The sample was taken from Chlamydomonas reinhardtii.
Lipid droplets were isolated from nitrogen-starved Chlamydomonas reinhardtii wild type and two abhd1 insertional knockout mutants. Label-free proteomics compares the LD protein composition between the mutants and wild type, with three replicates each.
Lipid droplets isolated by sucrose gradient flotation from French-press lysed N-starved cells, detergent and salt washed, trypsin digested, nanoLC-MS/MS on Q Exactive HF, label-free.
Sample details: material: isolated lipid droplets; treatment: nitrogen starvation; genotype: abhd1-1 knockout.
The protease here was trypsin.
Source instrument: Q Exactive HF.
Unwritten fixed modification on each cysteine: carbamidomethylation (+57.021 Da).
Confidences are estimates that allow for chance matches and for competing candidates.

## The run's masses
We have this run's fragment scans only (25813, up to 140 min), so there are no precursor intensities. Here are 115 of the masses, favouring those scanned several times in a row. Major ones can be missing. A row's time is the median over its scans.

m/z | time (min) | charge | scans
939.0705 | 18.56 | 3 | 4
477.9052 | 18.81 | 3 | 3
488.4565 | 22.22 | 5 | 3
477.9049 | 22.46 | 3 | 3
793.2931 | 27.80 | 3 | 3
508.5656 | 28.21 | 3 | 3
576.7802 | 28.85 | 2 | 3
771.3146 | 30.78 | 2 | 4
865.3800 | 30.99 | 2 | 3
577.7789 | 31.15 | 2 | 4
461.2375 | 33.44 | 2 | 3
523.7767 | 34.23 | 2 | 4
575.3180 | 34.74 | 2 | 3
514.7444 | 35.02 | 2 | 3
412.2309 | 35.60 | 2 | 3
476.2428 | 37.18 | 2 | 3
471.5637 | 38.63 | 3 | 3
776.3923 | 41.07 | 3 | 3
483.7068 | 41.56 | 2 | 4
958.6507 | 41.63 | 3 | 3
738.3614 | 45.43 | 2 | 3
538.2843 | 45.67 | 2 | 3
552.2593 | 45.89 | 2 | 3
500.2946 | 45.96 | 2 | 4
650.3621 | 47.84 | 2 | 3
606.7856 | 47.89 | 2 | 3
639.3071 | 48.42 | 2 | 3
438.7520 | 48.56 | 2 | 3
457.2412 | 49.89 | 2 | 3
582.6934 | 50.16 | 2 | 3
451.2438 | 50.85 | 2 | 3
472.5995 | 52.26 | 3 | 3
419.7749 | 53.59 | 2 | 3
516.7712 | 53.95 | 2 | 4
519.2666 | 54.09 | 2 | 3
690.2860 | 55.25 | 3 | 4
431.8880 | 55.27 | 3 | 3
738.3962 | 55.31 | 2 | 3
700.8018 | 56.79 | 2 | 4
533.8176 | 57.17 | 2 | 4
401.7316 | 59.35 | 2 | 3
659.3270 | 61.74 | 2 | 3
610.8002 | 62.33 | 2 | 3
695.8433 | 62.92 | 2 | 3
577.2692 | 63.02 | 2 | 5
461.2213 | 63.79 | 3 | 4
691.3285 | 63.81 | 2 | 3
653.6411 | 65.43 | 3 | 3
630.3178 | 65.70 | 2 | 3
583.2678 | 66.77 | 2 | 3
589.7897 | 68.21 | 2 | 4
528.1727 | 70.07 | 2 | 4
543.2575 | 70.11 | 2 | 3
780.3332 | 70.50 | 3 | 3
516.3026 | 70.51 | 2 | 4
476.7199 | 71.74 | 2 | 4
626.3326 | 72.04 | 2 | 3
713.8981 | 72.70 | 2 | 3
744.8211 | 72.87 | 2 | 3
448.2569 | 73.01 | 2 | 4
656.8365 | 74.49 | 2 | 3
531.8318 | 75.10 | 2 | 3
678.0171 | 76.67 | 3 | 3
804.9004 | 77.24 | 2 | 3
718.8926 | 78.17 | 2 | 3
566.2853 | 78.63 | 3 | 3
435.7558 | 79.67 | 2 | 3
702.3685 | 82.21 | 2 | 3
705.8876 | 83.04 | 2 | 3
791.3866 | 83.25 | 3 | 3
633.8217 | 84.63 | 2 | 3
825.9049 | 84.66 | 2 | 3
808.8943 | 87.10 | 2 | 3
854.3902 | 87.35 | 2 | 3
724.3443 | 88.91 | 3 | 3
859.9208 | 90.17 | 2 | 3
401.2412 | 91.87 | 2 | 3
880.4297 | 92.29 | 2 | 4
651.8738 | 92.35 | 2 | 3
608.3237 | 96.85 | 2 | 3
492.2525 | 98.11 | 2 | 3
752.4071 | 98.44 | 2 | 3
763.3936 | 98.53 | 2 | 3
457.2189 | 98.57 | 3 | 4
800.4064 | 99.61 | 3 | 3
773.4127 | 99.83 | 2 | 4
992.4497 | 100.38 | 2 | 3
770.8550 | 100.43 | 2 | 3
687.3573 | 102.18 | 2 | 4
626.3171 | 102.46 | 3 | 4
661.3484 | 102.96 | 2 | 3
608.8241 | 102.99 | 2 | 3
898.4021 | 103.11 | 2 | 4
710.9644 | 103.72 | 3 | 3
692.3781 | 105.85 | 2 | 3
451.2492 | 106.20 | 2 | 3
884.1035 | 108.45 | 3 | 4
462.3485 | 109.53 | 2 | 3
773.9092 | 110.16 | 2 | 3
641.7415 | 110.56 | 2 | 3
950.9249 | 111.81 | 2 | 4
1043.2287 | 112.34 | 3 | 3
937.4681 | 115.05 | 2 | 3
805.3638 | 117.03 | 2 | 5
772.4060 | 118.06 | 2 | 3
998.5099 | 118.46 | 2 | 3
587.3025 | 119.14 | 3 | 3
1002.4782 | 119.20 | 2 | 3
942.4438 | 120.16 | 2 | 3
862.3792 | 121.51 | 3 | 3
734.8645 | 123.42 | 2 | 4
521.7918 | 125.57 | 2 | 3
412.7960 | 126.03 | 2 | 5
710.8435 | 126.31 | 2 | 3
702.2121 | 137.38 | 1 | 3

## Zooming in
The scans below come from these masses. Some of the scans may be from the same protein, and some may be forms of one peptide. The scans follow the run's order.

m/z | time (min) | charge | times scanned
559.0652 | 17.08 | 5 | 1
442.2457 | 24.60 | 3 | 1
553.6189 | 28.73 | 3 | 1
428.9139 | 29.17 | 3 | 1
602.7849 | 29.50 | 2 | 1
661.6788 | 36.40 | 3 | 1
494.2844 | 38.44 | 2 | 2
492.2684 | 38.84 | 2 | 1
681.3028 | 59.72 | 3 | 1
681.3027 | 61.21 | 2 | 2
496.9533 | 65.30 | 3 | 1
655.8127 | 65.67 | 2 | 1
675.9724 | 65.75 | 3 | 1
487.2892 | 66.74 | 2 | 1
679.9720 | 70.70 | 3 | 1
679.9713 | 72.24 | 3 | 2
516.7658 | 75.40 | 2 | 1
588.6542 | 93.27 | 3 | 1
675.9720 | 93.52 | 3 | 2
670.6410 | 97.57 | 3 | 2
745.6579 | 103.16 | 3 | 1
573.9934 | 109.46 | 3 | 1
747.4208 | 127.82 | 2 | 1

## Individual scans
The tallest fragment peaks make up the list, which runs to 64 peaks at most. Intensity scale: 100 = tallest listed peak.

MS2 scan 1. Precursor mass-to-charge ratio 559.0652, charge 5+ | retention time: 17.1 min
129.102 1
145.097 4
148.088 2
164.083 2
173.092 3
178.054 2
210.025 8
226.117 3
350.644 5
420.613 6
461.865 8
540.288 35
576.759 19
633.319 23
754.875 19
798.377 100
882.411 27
Assignments: 145.097 [a_2], 173.092 [b_2], 226.117 [int QP], 540.288 [y_8^2], 633.319 [y_10^2], 798.377 [y_14^2]
Sequence: TAPGAPGSSSSQPASGGEGEPQEEKHRR, 60% or other, 40%

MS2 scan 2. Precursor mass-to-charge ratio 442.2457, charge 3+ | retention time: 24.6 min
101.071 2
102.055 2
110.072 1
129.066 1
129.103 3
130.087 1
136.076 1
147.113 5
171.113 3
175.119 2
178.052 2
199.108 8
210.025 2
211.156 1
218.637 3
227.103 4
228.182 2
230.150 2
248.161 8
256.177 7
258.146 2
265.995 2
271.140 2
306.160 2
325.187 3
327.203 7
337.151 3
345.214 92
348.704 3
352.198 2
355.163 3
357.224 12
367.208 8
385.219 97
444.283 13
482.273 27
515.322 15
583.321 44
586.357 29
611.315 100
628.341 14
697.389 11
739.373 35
Assignments: 101.071 [immonium Q], 102.055 [immonium E], 129.103 [y_1-18], 130.087 [y_1-17], 147.113 [y_1], 171.113 [int AV], 199.108 [int PT], 227.103 [int EP], 228.182 [a_2], 230.150 [y_2-18], 248.161 [y_2], 256.177 [b_2], 271.140 [int QAA], 306.160 [b_5^2], 327.203 [y_3-18], 337.151 [int PEQ-18], 345.214 [y_3], 348.704 [y_7-18^2], 355.163 [int PEQ], 357.224 [a_3], 367.208 [b_3-18], 385.219 [b_3], 444.283 [y_4], 482.273 [b_4], 515.322 [y_5], 583.321 [a_5], 586.357 [y_6], 611.315 [b_5], 697.389 [y_7-17], 739.373 [b_6]
Sequence: RVEPEQAAVPTK, 99%

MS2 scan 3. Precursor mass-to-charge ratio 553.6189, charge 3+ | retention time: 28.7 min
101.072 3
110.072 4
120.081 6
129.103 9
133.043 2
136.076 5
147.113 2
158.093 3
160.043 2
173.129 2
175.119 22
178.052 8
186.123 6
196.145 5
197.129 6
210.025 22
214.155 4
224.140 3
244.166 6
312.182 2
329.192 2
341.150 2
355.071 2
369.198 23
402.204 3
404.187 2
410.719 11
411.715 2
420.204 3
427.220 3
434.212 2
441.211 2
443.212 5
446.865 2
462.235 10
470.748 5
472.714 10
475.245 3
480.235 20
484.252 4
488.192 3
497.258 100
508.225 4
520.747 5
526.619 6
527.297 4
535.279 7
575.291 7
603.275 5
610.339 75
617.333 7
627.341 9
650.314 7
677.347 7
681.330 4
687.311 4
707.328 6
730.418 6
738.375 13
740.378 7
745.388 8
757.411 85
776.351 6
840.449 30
Assignments: 101.072 [a_1], 110.072 [immonium H], 120.081 [immonium F], 158.093 [y_1-17], 175.119 [y_1], 214.155 [a_2], 224.140 [b_2-18], 312.182 [y_2], 369.198 [y_3], 443.212 [b_7-17^2], 480.235 [y_4-17], 497.258 [y_4], 610.339 [y_5], 627.341 [b_5], 738.375 [b_6-17], 740.378 [y_6-17], 757.411 [y_6], 840.449 [y_7-64]
Sequence: QLKEQQM(+15.99)FIQGHR, 99%

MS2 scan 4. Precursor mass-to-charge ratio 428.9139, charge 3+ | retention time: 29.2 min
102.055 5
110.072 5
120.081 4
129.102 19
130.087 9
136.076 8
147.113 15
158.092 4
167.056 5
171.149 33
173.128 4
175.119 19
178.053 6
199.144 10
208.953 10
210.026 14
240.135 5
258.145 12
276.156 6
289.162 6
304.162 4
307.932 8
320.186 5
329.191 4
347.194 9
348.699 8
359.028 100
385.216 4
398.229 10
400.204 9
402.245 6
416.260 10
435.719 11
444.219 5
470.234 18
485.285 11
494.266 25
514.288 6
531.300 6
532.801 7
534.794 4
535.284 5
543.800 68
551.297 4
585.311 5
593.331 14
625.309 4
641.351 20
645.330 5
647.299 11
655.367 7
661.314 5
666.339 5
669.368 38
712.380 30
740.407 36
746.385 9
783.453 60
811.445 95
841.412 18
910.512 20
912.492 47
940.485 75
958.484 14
Assignments: 102.055 [immonium E], 129.102 [y_1-18], 130.087 [y_1-17], 147.113 [y_1], 171.149 [a_2], 199.144 [b_2], 258.145 [y_2-18], 276.156 [y_2], 347.194 [y_3], 400.204 [y_7-18^2], 494.266 [y_9^2], 534.794 [y_10-18^2], 535.284 [y_10-17^2], 543.800 [y_10^2], 593.331 [y_11^2], 661.314 [y_6], 912.492 [y_8-18]
Sequence: VVVGIRNEAAEK, 99%

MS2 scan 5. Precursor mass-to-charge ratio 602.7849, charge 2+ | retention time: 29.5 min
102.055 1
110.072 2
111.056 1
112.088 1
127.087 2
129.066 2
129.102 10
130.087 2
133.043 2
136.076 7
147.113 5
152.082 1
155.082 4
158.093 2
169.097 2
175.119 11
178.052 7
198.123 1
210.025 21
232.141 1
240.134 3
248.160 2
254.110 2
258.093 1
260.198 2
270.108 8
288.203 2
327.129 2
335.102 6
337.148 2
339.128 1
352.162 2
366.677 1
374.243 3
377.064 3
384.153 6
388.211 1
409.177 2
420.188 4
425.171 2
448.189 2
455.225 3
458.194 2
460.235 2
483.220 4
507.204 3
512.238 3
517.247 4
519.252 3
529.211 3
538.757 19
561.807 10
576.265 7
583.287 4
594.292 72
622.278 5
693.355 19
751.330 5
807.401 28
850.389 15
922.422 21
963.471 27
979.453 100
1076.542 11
Assignments: 111.056 [b_2-18], 127.087 [int GP-28], 129.066 [b_2], 129.102 [y_1-18], 130.087 [y_1-17], 147.113 [y_1], 155.082 [int GP], 198.123 [a_3], 260.198 [y_2], 270.108 [int PGD], 327.129 [int GPGD], 335.102 [int GM(+31.99)N], 374.243 [y_3], 384.153 [int PGDN], 448.189 [int GM(+31.99)NI], 483.220 [int PGDNV], 538.757 [y_10^2], 594.292 [y_5], 693.355 [y_6], 807.401 [y_7], 922.422 [y_8], 979.453 [y_9]
Sequence: AGPGDNVGM(+31.99)NIK, 90%

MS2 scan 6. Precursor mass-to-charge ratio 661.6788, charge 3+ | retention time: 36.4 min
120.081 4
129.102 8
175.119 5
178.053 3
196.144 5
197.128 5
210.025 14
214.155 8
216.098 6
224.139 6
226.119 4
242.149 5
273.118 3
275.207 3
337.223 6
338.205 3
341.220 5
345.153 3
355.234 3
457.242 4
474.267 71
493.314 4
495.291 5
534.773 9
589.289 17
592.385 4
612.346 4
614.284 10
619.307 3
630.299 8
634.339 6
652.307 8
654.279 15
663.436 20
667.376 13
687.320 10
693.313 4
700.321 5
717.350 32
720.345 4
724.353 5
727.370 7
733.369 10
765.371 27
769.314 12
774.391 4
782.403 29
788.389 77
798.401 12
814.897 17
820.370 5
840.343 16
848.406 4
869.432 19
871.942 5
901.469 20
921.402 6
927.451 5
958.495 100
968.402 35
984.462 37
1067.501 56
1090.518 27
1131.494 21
Assignments: 129.102 [y_1-18], 214.155 [a_2], 224.139 [b_2-18], 242.149 [b_2], 275.207 [y_2], 337.223 [b_3-18], 338.205 [b_3-17], 355.234 [b_3], 493.314 [b_5-18], 495.291 [y_4], 592.385 [b_6-18], 630.299 [y_11^2], 667.376 [y_6], 687.320 [y_12^2], 733.369 [y_14-64^2], 765.371 [y_14^2], 782.403 [y_7], 814.897 [y_15^2], 869.432 [y_8], 984.462 [y_9], 1067.501 [y_10-64], 1131.494 [y_10]
Sequence: QLIVGVNKM(+15.99)DSDTAGYKK, 99%
Likely interfering peptide: FSQGLAQDPTTR, charge 2, m/z 660.83; its peaks: 175.119 [y_1], 474.267 [y_4], 589.289 [y_5], 717.350 [y_6], 788.389 [y_7], 901.469 [y_8], 958.495 [y_9]

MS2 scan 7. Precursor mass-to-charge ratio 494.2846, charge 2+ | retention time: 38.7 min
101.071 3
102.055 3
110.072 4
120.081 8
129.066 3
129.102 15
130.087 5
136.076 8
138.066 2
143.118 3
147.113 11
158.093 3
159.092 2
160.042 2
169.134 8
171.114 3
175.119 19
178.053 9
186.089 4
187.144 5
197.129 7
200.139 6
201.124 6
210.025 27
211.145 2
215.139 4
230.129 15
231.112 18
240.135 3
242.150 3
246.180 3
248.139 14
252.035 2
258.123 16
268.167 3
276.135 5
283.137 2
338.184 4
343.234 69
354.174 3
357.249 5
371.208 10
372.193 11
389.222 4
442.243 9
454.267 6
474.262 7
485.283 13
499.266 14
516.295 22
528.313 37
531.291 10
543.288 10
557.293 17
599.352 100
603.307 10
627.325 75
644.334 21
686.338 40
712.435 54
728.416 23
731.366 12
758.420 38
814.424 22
Assignments: 101.071 [a_1], 120.081 [immonium F], 129.066 [int AG], 129.102 [y_1-18], 130.087 [y_1-17], 147.113 [y_1], 158.093 [int GQ-28], 169.134 [int PV-28], 186.089 [int GQ], 197.129 [int PV], 242.150 [int IAG], 246.180 [y_2], 248.139 [a_2], 258.123 [b_2-18], 276.135 [b_2], 343.234 [y_3], 371.208 [b_3-18], 372.193 [b_3-17], 389.222 [b_3], 442.243 [b_4-18], 454.267 [y_4-17], 485.283 [precursor-18^2], 499.266 [b_5-18], 528.313 [y_5], 599.352 [y_6], 627.325 [b_6-18], 712.435 [y_7]
Sequence: QFIAGQPVK, 99%

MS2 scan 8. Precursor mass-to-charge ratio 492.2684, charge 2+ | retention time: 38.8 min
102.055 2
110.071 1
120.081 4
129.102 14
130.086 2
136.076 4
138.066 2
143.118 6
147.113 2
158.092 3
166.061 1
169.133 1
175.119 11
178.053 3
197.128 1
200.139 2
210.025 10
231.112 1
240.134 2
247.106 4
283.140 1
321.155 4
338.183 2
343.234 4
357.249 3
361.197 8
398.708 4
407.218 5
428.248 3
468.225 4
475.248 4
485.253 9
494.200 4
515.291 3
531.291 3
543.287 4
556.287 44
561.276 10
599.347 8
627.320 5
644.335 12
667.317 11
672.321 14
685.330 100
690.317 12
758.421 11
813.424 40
Assignments: 102.055 [immonium E], 120.081 [immonium F], 136.076 [immonium Y], 143.118 [a_2], 158.092 [y_1-17], 175.119 [y_1], 321.155 [y_2-17], 338.183 [y_2], 398.708 [y_6-17^2], 407.218 [y_6^2], 428.248 [b_4], 468.225 [y_3-17], 485.253 [y_3], 556.287 [y_4], 667.317 [y_5-18], 685.330 [y_5], 813.424 [y_6]
Sequence: GLKEAFYR, 99%

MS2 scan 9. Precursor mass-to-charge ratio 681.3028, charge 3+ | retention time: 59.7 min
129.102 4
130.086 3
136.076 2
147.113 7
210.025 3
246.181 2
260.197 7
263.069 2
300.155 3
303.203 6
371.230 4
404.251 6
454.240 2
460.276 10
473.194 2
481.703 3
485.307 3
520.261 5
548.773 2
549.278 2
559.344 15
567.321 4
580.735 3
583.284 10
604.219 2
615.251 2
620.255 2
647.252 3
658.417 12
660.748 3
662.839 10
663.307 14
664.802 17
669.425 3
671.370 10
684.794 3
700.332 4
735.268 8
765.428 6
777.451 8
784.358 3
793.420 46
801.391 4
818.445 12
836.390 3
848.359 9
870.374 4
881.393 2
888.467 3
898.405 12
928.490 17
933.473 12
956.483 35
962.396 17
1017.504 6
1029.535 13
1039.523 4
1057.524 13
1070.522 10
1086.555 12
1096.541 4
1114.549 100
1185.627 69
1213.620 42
Assignments: 129.102 [y_1-18], 130.086 [y_1-17], 147.113 [y_1], 260.197 [y_2], 263.069 [b_2], 371.230 [y_3-18], 460.276 [y_4], 473.194 [b_8-17^2], 481.703 [b_8^2], 559.344 [y_5], 604.219 [b_10-17^2], 658.417 [y_6], 735.268 [b_6], 784.358 [b_7-64], 818.445 [y_7], 848.359 [b_7], 898.405 [b_8-64], 933.473 [y_8], 962.396 [b_8]
Sequence: M(+15.99)DNSRDLNM(+15.99)DCVVAEIK, 99%

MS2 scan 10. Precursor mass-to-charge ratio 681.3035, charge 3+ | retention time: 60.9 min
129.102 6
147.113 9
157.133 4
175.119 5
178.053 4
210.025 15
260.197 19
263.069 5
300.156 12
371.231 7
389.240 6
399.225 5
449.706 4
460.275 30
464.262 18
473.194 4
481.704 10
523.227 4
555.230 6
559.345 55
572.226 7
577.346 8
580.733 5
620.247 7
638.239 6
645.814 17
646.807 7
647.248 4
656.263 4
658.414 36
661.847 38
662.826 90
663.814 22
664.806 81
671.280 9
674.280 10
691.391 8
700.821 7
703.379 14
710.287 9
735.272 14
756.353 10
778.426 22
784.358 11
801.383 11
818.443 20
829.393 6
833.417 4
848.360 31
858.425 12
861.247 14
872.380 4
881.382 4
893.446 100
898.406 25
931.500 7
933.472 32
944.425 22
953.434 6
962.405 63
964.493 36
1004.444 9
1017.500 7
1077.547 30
Same precursor as scan 9. Shared peaks include scan 9's b_8^2, y_1, y_2, y_4, y_5, y_6, y_7 and y_8.
Assignments: 129.102 [y_1-18], 147.113 [y_1], 260.197 [y_2], 263.069 [b_2], 300.156 [int VAE], 371.231 [y_3-18], 389.240 [y_3], 399.225 [int VVAE], 460.275 [y_4], 473.194 [b_8-17^2], 481.704 [b_8^2], 559.345 [y_5], 620.247 [b_5], 645.814 [y_11-17^2], 658.414 [y_6], 671.280 [b_6-64], 735.272 [b_6], 784.358 [b_7-64], 818.443 [y_7], 848.360 [b_7], 898.406 [b_8-64], 933.472 [y_8], 962.405 [b_8]
Sequence: M(+15.99)DNSRDLNM(+15.99)DCVVAEIK, 99%

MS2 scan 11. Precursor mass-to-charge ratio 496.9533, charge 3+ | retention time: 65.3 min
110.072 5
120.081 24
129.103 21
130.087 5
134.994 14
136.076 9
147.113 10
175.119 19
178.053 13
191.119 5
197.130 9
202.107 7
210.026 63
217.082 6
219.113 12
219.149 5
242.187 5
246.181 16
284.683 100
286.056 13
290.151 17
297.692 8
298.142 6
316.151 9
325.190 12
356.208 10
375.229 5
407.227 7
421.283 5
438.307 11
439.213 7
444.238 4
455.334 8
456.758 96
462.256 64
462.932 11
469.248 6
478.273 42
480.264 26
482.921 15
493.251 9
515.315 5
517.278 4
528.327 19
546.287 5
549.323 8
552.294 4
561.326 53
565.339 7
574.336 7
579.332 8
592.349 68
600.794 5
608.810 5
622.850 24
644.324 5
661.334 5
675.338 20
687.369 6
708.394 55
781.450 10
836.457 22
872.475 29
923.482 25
Assignments: 120.081 [immonium F], 129.103 [y_1-18], 130.087 [y_1-17], 147.113 [y_1], 242.187 [b_2], 246.181 [y_2], 298.142 [int VSE-18], 316.151 [int VSE], 325.190 [int PVQ], 375.229 [y_3], 421.283 [b_4-17], 438.307 [b_4], 444.238 [y_4-18], 462.256 [y_4], 517.278 [y_10-18^2], 561.326 [y_5], 708.394 [y_6], 781.450 [b_8], 836.457 [y_8], 923.482 [y_9]
Sequence: KLPVQSGAFVSEVK, 99%

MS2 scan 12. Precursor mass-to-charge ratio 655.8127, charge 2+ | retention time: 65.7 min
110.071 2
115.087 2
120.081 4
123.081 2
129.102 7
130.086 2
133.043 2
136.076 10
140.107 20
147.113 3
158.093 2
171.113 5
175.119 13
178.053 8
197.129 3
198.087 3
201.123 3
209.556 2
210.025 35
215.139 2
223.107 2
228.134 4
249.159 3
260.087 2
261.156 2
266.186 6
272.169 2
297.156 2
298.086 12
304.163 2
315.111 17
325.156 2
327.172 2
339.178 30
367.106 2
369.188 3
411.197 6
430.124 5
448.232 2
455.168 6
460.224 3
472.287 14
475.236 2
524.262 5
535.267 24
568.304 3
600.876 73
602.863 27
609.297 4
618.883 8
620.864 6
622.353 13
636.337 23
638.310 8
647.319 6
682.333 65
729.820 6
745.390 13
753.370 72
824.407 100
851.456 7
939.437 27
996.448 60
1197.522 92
Assignments: 120.081 [immonium F], 133.043 [immonium C(cam)], 158.093 [y_1-17], 171.113 [b_2], 175.119 [y_1], 228.134 [b_3], 260.087 [int SGD], 297.156 [b_4-18], 448.232 [y_3], 535.267 [y_4], 682.333 [y_5], 753.370 [y_6], 824.407 [y_7], 939.437 [y_8], 996.448 [y_9], 1197.522 [y_12]
Sequence: LGGSGDAAFSCLR, 99%

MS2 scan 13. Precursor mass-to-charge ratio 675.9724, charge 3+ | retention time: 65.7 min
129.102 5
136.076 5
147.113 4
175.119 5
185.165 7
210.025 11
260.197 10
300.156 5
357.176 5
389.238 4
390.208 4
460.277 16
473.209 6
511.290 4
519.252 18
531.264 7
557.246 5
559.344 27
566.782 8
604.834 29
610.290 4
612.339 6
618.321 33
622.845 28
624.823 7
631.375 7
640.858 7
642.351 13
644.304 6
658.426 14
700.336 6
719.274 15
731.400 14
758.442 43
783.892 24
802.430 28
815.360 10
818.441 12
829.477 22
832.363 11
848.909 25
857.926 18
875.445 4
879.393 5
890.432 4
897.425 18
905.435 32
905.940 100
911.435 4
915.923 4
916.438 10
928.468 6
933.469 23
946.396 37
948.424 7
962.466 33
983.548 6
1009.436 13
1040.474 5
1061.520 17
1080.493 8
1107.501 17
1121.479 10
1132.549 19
Against scan 9, the neutral mass is about 15.99 Da lighter. Recurring here: that scan's y_1, y_2, y_4, y_5, y_7 and y_8. Moved by the same mass: scan 9's b_6 to 719.274, b_7 to 832.363, b_8 to 946.396.
Assignments: 129.102 [y_1-18], 147.113 [y_1], 260.197 [y_2], 300.156 [int VAE], 389.238 [y_3], 460.277 [y_4], 473.209 [int DNSR], 559.344 [y_5], 719.274 [b_6], 818.441 [y_7], 832.363 [b_7], 890.432 [y_15^2], 916.438 [y_8-17], 933.469 [y_8], 946.396 [b_8], 1080.493 [y_9]
Sequence: MDNSRDLNM(+15.99)DCVVAEIK, 99%

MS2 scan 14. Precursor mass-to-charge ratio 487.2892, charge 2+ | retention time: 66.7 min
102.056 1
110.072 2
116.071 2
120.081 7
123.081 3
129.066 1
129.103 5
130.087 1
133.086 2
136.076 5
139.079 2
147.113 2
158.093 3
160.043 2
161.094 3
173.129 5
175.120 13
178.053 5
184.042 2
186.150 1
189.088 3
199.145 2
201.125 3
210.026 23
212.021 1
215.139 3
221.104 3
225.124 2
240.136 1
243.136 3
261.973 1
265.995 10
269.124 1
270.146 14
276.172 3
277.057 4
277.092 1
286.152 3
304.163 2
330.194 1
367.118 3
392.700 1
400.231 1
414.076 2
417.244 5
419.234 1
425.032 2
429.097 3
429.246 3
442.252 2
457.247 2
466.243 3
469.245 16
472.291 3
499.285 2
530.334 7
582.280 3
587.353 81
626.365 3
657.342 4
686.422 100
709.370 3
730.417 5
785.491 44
Assignments: 102.056 [immonium E], 158.093 [y_1-17], 161.094 [a_2], 173.129 [int TV-28], 175.120 [y_1], 189.088 [b_2], 199.145 [int VV], 201.125 [int TV], 215.139 [int IE-28], 225.124 [int IE-18], 243.136 [int IE], 270.146 [b_3-18], 286.152 [y_2-18], 304.163 [y_2], 417.244 [y_3], 530.334 [y_4], 587.353 [y_5], 686.422 [y_6], 785.491 [y_7]
Sequence: STVVGLIER, 99%

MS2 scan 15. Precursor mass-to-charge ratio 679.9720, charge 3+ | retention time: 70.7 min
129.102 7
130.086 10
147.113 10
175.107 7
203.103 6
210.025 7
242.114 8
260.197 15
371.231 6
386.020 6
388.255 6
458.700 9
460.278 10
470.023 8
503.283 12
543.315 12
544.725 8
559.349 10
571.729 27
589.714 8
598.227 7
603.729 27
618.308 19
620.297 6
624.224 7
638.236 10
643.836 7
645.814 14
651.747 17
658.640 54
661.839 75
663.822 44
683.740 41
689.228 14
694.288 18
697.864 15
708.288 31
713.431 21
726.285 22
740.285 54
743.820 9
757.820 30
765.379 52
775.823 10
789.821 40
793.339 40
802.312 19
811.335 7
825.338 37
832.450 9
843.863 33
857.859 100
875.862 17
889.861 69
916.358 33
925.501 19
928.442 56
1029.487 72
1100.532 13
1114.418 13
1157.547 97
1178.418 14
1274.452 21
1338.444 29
Assignments: 129.102 [y_1-18], 130.086 [y_1-17], 147.113 [y_1], 260.197 [y_2], 371.231 [y_3-18], 460.278 [y_4], 559.349 [y_5], 740.285 [b_12^2], 789.821 [b_13^2], 825.338 [b_14^2], 889.861 [b_15^2]
Sequence: (+27.99)-MDNSRDLNMDCVVAEIK, 30% or other, 70%

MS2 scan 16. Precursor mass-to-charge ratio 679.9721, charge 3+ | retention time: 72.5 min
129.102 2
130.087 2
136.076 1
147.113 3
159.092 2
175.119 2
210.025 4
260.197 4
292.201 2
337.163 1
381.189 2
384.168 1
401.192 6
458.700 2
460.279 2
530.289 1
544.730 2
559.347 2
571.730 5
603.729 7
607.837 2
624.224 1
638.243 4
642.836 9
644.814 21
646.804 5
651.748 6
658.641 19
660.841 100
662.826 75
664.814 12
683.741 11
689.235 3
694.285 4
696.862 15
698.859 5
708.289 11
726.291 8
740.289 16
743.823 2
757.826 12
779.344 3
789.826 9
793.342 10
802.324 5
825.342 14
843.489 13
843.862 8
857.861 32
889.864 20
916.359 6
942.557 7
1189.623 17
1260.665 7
Assignments: 129.102 [y_1-18], 130.087 [y_1-17], 147.113 [y_1], 260.197 [y_2], 460.279 [y_4], 559.347 [y_5], 740.289 [b_12^2], 789.826 [b_13^2], 825.342 [b_14^2], 889.864 [b_15^2]
Sequence: (+27.99)-MDNSRDLNMDCVVAEIK, 30% or MDNS(+27.99)RDLNMDCVVAEIK, 5% or other, 65%
The fragments leave the site open.

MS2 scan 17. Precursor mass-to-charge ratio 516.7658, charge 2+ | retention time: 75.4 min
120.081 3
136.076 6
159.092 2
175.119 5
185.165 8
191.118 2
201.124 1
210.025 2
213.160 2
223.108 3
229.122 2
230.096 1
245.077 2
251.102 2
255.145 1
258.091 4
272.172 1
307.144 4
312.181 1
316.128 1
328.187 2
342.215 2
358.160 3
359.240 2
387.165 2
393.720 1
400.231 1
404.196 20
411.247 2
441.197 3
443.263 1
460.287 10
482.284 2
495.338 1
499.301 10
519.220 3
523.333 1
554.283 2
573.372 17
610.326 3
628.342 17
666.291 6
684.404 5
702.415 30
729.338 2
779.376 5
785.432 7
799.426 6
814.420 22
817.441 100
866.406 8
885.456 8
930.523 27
Assignments: 120.081 [immonium F], 159.092 [immonium W], 175.119 [y_1], 191.118 [a_2], 255.145 [y_2-17], 272.172 [y_2], 400.231 [y_3], 499.301 [y_4], 610.326 [y_5-18], 628.342 [y_5], 814.420 [y_6], 885.456 [y_7]
Sequence: FAWEVQPR, 99%
Likely interfering peptide: VLDELTLAR, charge 2, m/z 515.30; its peaks: 213.160 [b_2], 328.187 [b_3], 359.240 [y_3], 460.287 [y_4], 573.372 [y_5], 702.415 [y_6], 817.441 [y_7], 930.523 [y_8]

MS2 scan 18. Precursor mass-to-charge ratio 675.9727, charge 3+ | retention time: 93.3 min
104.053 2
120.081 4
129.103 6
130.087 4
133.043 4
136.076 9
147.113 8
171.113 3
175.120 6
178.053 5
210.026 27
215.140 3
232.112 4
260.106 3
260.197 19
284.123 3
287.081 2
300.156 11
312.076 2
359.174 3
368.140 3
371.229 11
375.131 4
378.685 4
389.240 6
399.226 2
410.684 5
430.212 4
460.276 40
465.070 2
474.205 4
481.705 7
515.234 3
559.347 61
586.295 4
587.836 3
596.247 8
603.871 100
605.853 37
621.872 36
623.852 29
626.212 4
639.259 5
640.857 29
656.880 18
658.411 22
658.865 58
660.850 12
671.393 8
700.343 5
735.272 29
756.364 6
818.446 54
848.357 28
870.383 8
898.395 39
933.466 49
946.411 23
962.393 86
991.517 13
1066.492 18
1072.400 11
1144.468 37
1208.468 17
Same precursor as scan 13, but 28 min later. A modification may sit on another residue here, which would move the fragments between the two sites. Recurring here: scan 13's y_1, y_2, y_3, y_4, y_5, y_7 and y_8.
Assignments: 104.053 [immonium M], 129.103 [y_1-18], 130.087 [y_1-17], 133.043 [immonium C(cam)], 147.113 [y_1], 171.113 [int VA], 232.112 [int CV-28], 260.106 [int CV], 260.197 [y_2], 300.156 [int VAE], 359.174 [int LNM], 368.140 [b_6^2], 371.229 [y_3-18], 375.131 [int DCV], 389.240 [y_3], 399.226 [int VVAE], 430.212 [int CVVA], 460.276 [y_4], 474.205 [int DLNM], 481.705 [b_8^2], 559.347 [y_5], 658.411 [y_6], 735.272 [b_6], 818.446 [y_7], 848.357 [b_7], 933.466 [y_8], 962.393 [b_8], 1144.468 [b_10-64], 1208.468 [b_10]
Sequence: M(+15.99)DNSRDLNMDCVVAEIK, 99%

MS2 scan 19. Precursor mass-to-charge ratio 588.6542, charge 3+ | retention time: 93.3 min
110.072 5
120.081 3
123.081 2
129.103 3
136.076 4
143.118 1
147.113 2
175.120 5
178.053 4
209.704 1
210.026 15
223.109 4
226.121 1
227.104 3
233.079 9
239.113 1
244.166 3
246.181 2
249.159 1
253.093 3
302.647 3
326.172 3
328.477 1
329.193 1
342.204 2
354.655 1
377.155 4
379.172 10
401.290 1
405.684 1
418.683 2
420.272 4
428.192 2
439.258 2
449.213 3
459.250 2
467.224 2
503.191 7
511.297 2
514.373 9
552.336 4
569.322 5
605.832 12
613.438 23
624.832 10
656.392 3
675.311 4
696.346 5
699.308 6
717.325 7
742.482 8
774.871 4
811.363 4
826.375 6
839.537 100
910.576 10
Assignments: 110.072 [immonium H], 136.076 [immonium Y], 175.120 [y_1], 223.109 [a_2], 227.104 [int PE], 239.113 [int TH], 253.093 [int HD], 326.172 [int PEV], 342.204 [int EVL], 401.290 [y_3], 418.683 [b_7-18^2], 420.272 [y_7^2], 439.258 [int PEVL], 467.224 [int HDIT], 503.191 [b_4], 514.373 [y_4], 613.438 [y_5], 699.308 [b_6-18], 717.325 [b_6], 742.482 [y_6], 839.537 [y_7], 910.576 [y_8]
Sequence: SYHDITHAPEVLLLR, 99%

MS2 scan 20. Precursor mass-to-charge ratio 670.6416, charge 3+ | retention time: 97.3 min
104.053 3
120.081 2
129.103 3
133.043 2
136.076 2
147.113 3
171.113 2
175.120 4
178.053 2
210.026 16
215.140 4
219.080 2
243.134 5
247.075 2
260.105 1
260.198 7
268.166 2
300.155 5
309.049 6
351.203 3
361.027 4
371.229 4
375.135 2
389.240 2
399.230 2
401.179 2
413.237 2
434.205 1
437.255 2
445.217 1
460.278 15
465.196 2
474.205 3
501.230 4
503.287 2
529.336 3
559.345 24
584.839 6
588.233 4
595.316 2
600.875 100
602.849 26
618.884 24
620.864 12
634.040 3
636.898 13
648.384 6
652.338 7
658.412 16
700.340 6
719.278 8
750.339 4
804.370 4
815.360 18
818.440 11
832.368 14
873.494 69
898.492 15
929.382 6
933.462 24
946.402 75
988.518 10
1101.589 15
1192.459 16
Against scan 13, this peptide measures about 15.99 Da lighter. The peaks in common include that scan's b_8, y_1, y_2, y_3, y_4, y_5, y_7 and y_8.
Assignments: 104.053 [immonium M], 129.103 [y_1-18], 133.043 [immonium C(cam)], 147.113 [y_1], 219.080 [a_2], 247.075 [b_2], 260.198 [y_2], 300.155 [int VAE], 371.229 [y_3-18], 375.135 [int DCV], 389.240 [y_3], 413.237 [int VAEI], 460.278 [y_4], 465.196 [b_8-17^2], 474.205 [int DLNM], 559.345 [y_5], 588.233 [b_10-17^2], 658.412 [y_6], 719.278 [b_6], 804.370 [a_7], 818.440 [y_7], 832.368 [b_7], 929.382 [b_8-17], 933.462 [y_8], 946.402 [b_8], 1192.459 [b_10]
Sequence: MDNSRDLNMDCVVAEIK, 99%

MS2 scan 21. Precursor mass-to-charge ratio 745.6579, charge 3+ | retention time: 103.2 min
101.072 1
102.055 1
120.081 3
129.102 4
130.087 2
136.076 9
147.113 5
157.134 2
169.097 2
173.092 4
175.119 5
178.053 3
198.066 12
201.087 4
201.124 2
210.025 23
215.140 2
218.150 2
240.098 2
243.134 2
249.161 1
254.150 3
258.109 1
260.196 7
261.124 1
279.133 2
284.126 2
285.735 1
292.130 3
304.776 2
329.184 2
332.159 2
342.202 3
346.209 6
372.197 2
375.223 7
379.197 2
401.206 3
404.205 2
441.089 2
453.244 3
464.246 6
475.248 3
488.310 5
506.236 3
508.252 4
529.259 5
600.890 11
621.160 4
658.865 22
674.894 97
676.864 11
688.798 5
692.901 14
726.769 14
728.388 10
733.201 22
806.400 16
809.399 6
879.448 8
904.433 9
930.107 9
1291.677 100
Assignments: none made
Sequence: none found

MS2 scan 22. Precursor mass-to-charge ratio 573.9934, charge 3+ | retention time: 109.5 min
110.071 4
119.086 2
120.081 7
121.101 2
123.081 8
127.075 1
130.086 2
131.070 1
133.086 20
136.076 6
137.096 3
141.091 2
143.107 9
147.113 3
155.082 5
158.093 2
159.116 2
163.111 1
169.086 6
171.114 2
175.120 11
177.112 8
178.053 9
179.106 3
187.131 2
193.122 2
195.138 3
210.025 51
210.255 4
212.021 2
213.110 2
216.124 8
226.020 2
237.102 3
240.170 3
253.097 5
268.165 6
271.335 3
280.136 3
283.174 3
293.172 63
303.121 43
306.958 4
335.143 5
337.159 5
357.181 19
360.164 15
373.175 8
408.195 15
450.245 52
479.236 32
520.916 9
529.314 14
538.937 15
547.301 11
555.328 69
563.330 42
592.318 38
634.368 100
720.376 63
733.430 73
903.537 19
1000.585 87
Assignments: 110.071 [immonium H], 120.081 [immonium F], 155.082 [int PG], 158.093 [y_1-17], 169.086 [b_4^2], 175.120 [y_1], 268.165 [int PGL], 280.136 [b_3], 337.159 [b_4], 408.195 [b_5], 450.245 [y_4], 479.236 [b_6], 563.330 [y_5], 592.318 [b_7], 634.368 [y_6], 720.376 [b_8], 733.430 [y_7], 903.537 [y_9], 1000.585 [y_10]
Sequence: AAHGAALQPGLVALGAFR, 99%

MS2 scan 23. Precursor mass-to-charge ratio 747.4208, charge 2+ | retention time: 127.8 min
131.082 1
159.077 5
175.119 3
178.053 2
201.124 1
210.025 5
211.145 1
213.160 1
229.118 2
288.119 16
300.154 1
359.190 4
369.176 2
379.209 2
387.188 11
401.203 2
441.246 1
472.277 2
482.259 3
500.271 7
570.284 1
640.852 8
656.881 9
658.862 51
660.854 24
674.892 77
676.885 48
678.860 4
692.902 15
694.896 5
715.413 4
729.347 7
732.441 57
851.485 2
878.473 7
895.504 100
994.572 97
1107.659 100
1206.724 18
Assignments: 131.082 [a_2], 159.077 [b_2], 175.119 [y_1], 201.124 [int TV], 211.145 [int PI], 213.160 [int VL], 229.118 [int EV], 288.119 [b_3], 300.154 [int AEV], 359.190 [a_4], 369.176 [b_4-18], 387.188 [b_4], 472.277 [a_5], 482.259 [b_5-18], 500.271 [b_5], 694.896 [y_12-18^2], 715.413 [y_6-17], 732.441 [y_6], 878.473 [y_7-17], 895.504 [y_7], 994.572 [y_8], 1107.659 [y_9], 1206.724 [y_10]
Sequence: SAEVLVYPIFTVR, 99%

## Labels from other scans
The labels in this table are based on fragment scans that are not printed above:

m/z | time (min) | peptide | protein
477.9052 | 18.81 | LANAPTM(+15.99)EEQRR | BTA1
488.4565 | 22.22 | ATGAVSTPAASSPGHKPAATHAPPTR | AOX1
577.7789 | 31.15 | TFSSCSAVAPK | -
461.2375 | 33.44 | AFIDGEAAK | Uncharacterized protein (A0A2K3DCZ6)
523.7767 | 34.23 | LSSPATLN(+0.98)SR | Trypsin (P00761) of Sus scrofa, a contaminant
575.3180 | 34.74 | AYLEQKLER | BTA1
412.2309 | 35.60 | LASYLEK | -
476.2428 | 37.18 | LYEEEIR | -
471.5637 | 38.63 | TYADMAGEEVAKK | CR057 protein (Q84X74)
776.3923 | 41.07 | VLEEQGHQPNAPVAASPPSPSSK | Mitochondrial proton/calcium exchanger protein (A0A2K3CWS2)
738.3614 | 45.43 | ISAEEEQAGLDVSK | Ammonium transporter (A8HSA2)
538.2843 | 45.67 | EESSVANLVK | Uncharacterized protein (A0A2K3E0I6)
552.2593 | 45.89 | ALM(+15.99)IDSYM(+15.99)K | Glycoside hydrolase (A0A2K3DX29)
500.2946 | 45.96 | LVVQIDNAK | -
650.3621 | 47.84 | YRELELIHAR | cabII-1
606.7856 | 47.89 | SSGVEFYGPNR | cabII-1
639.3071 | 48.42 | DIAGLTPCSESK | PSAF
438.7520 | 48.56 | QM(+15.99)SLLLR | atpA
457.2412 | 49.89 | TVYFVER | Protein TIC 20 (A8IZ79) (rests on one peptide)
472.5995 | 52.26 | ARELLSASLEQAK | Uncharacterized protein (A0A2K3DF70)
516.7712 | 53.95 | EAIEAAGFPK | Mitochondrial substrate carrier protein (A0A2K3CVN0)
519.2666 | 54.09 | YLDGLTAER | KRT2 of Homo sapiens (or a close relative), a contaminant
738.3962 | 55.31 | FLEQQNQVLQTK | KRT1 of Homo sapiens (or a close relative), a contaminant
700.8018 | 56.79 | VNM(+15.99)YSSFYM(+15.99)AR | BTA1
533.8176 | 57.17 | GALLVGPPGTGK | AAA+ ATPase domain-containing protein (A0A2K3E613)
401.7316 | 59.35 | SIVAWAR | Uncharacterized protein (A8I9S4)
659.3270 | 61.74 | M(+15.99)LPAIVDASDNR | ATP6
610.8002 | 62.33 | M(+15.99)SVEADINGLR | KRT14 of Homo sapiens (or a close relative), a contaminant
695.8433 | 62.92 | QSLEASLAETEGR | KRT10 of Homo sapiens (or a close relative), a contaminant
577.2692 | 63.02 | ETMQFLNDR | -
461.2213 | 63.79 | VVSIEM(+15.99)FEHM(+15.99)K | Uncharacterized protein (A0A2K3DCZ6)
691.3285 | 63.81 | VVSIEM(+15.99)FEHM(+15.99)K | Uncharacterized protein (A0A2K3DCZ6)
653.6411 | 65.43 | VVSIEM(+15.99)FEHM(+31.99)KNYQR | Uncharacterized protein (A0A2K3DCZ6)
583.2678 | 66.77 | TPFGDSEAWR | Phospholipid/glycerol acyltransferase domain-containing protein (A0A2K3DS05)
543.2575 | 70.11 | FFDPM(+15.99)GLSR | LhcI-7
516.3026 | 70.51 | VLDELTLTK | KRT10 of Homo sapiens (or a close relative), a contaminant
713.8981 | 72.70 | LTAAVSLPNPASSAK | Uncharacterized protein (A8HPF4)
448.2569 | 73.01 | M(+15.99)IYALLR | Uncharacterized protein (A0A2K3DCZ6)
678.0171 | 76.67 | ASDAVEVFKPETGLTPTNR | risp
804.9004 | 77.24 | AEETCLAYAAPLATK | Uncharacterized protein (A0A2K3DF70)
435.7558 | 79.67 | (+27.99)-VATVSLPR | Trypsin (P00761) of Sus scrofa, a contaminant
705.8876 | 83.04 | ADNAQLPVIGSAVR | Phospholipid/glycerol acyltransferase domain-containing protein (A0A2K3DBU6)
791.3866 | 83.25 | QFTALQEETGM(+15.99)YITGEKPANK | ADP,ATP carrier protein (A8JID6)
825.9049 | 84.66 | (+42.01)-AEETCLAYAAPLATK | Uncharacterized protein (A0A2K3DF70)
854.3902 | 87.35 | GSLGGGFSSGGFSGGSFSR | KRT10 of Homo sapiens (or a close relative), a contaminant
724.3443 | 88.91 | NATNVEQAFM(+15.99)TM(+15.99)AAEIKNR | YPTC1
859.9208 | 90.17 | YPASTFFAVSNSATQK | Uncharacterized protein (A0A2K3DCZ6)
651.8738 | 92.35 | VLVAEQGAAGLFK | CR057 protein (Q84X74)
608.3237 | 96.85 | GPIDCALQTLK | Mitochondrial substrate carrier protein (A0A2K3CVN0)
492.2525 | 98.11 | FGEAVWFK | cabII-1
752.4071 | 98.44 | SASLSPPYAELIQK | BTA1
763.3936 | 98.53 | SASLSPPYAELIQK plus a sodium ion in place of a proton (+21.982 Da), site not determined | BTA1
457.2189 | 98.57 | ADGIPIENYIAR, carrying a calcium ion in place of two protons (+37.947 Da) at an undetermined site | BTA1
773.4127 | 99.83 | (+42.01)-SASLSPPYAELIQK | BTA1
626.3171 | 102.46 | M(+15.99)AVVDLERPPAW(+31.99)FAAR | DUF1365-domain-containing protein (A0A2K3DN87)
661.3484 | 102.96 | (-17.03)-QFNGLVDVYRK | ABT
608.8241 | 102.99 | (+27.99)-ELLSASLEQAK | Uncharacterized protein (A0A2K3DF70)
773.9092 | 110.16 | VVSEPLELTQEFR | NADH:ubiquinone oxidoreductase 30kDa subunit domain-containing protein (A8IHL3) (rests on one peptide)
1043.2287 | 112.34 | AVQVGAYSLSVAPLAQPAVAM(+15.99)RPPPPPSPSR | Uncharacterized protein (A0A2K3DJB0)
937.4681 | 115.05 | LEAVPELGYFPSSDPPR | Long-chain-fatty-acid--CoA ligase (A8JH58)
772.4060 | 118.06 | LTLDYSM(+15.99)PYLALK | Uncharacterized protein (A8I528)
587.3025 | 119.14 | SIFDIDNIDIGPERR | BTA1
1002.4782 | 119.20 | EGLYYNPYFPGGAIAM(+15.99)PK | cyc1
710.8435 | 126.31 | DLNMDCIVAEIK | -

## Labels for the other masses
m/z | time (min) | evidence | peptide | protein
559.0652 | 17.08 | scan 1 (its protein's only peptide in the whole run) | TAPGAPGSSSSQPASGGEGEPQEEKHRR (uncertain) | DOMON domain-containing protein (A0A2K3DZF2), if the peptide is right (rests on one peptide)
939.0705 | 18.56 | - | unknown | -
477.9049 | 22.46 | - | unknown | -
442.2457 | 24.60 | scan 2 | RVEPEQAAVPTK | Mitochondrial pyruvate carrier (A8I311)
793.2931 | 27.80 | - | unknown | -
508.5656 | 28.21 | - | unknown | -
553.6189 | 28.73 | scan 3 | QLKEQQM(+15.99)FIQGHR | Translocon Sec61/SecY plug domain-containing protein (A8IEL6)
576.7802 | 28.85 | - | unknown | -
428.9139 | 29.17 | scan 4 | VVVGIRNEAAEK | Translocon-associated protein subunit alpha (A8JE83)
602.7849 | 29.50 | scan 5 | AGPGDNVGM(+31.99)NIK | Elongation factor Tu, chloroplastic (A0A2K3D3E1)
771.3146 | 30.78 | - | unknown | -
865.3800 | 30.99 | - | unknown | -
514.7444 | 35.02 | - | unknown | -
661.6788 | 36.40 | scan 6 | QLIVGVNKM(+15.99)DSDTAGYKK | Elongation factor Tu, chloroplastic (A0A2K3D3E1)
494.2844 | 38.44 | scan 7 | QFIAGQPVK | Translocon-associated protein subunit alpha (A8JE83)
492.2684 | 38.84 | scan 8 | GLKEAFYR | Translocon Sec61/SecY plug domain-containing protein (A8IEL6)
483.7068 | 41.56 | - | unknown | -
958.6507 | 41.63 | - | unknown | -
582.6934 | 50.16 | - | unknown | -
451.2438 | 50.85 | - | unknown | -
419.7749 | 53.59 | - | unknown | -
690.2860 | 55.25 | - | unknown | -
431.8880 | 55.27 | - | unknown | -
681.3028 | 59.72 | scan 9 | M(+15.99)DNSRDLNM(+15.99)DCVVAEIK | -
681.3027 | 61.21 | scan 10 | M(+15.99)DNSRDLNM(+15.99)DCVVAEIK | -
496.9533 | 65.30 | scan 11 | KLPVQSGAFVSEVK | ER membrane protein complex subunit 1 (A0A2K3E7I4)
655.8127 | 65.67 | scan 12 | LGGSGDAAFSCLR | ER membrane protein complex subunit 1 (A0A2K3E7I4)
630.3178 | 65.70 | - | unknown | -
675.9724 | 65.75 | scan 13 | MDNSRDLNM(+15.99)DCVVAEIK | -
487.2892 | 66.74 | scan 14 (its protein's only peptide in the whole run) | STVVGLIER | MDR-like ABC transporter (A0A2K3CQM8) (rests on one peptide)
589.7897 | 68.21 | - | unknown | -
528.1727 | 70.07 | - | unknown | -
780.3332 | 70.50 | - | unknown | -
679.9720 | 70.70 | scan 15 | (+27.99)-MDNSRDLNMDCVVAEIK (only a guess) | -
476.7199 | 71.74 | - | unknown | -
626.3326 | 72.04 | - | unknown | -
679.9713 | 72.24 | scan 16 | (+27.99)-MDNSRDLNMDCVVAEIK (only a guess) | -
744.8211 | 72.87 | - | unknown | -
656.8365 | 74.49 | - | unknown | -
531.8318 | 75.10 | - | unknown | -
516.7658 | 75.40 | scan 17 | FAWEVQPR | Mitochondrial pyruvate carrier (A8I311)
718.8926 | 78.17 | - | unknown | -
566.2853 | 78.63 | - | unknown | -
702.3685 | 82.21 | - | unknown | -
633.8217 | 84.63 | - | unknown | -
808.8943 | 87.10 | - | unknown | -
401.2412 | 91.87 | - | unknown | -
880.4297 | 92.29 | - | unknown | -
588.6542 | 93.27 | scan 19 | SYHDITHAPEVLLLR | ER membrane protein complex subunit 1 (A0A2K3E7I4)
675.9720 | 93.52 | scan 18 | M(+15.99)DNSRDLNMDCVVAEIK | -
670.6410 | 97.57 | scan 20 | MDNSRDLNMDCVVAEIK | -
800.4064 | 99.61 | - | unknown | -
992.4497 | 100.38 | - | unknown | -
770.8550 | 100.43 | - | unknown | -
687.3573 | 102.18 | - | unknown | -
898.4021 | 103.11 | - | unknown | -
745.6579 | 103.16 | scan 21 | unknown | -
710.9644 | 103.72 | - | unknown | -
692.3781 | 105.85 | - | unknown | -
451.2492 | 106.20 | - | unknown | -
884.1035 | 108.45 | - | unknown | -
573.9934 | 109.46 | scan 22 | AAHGAALQPGLVALGAFR | ER membrane protein complex subunit 1 (A0A2K3E7I4)
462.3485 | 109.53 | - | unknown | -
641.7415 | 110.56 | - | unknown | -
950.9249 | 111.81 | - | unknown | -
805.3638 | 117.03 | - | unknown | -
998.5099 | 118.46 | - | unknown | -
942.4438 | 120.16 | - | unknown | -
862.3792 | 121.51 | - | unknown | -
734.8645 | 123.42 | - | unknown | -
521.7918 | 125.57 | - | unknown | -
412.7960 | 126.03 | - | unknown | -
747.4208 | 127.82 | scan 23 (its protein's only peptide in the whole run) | SAEVLVYPIFTVR | psbF (rests on one peptide)
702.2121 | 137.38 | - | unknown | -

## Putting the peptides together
- Scans 2 and 17: 2 peptides of Mitochondrial pyruvate carrier (CHLRE_02g113100v5, A8I311). These scans cover residues 62-69 and 105-116 of its 116 residues.
- Scans 3 and 8: 2 peptides of Translocon Sec61/SecY plug domain-containing protein (CHLRE_03g171350v5, A8IEL6). These scans cover residues 231-238 and 394-406 of its 476 residues.
- Scans 4 and 7: 2 peptides of Translocon-associated protein subunit alpha (CHLRE_17g741000v5, A8JE83). These scans cover residues 56-76 of its 244 residues.
- Scans 5 and 6: 2 peptides of Elongation factor Tu, chloroplastic (CHLRE_12g498600v5, A0A2K3D3E1). These scans cover residues 193-210 and 359-370 of its 502 residues.
- Scans 11, 12, 19 and 22: 4 peptides of ER membrane protein complex subunit 1 (CHLRE_01g042550v5, A0A2K3E7I4). These scans cover residues 121-134, 246-258, 363-380 and 532-546 of its 972 residues.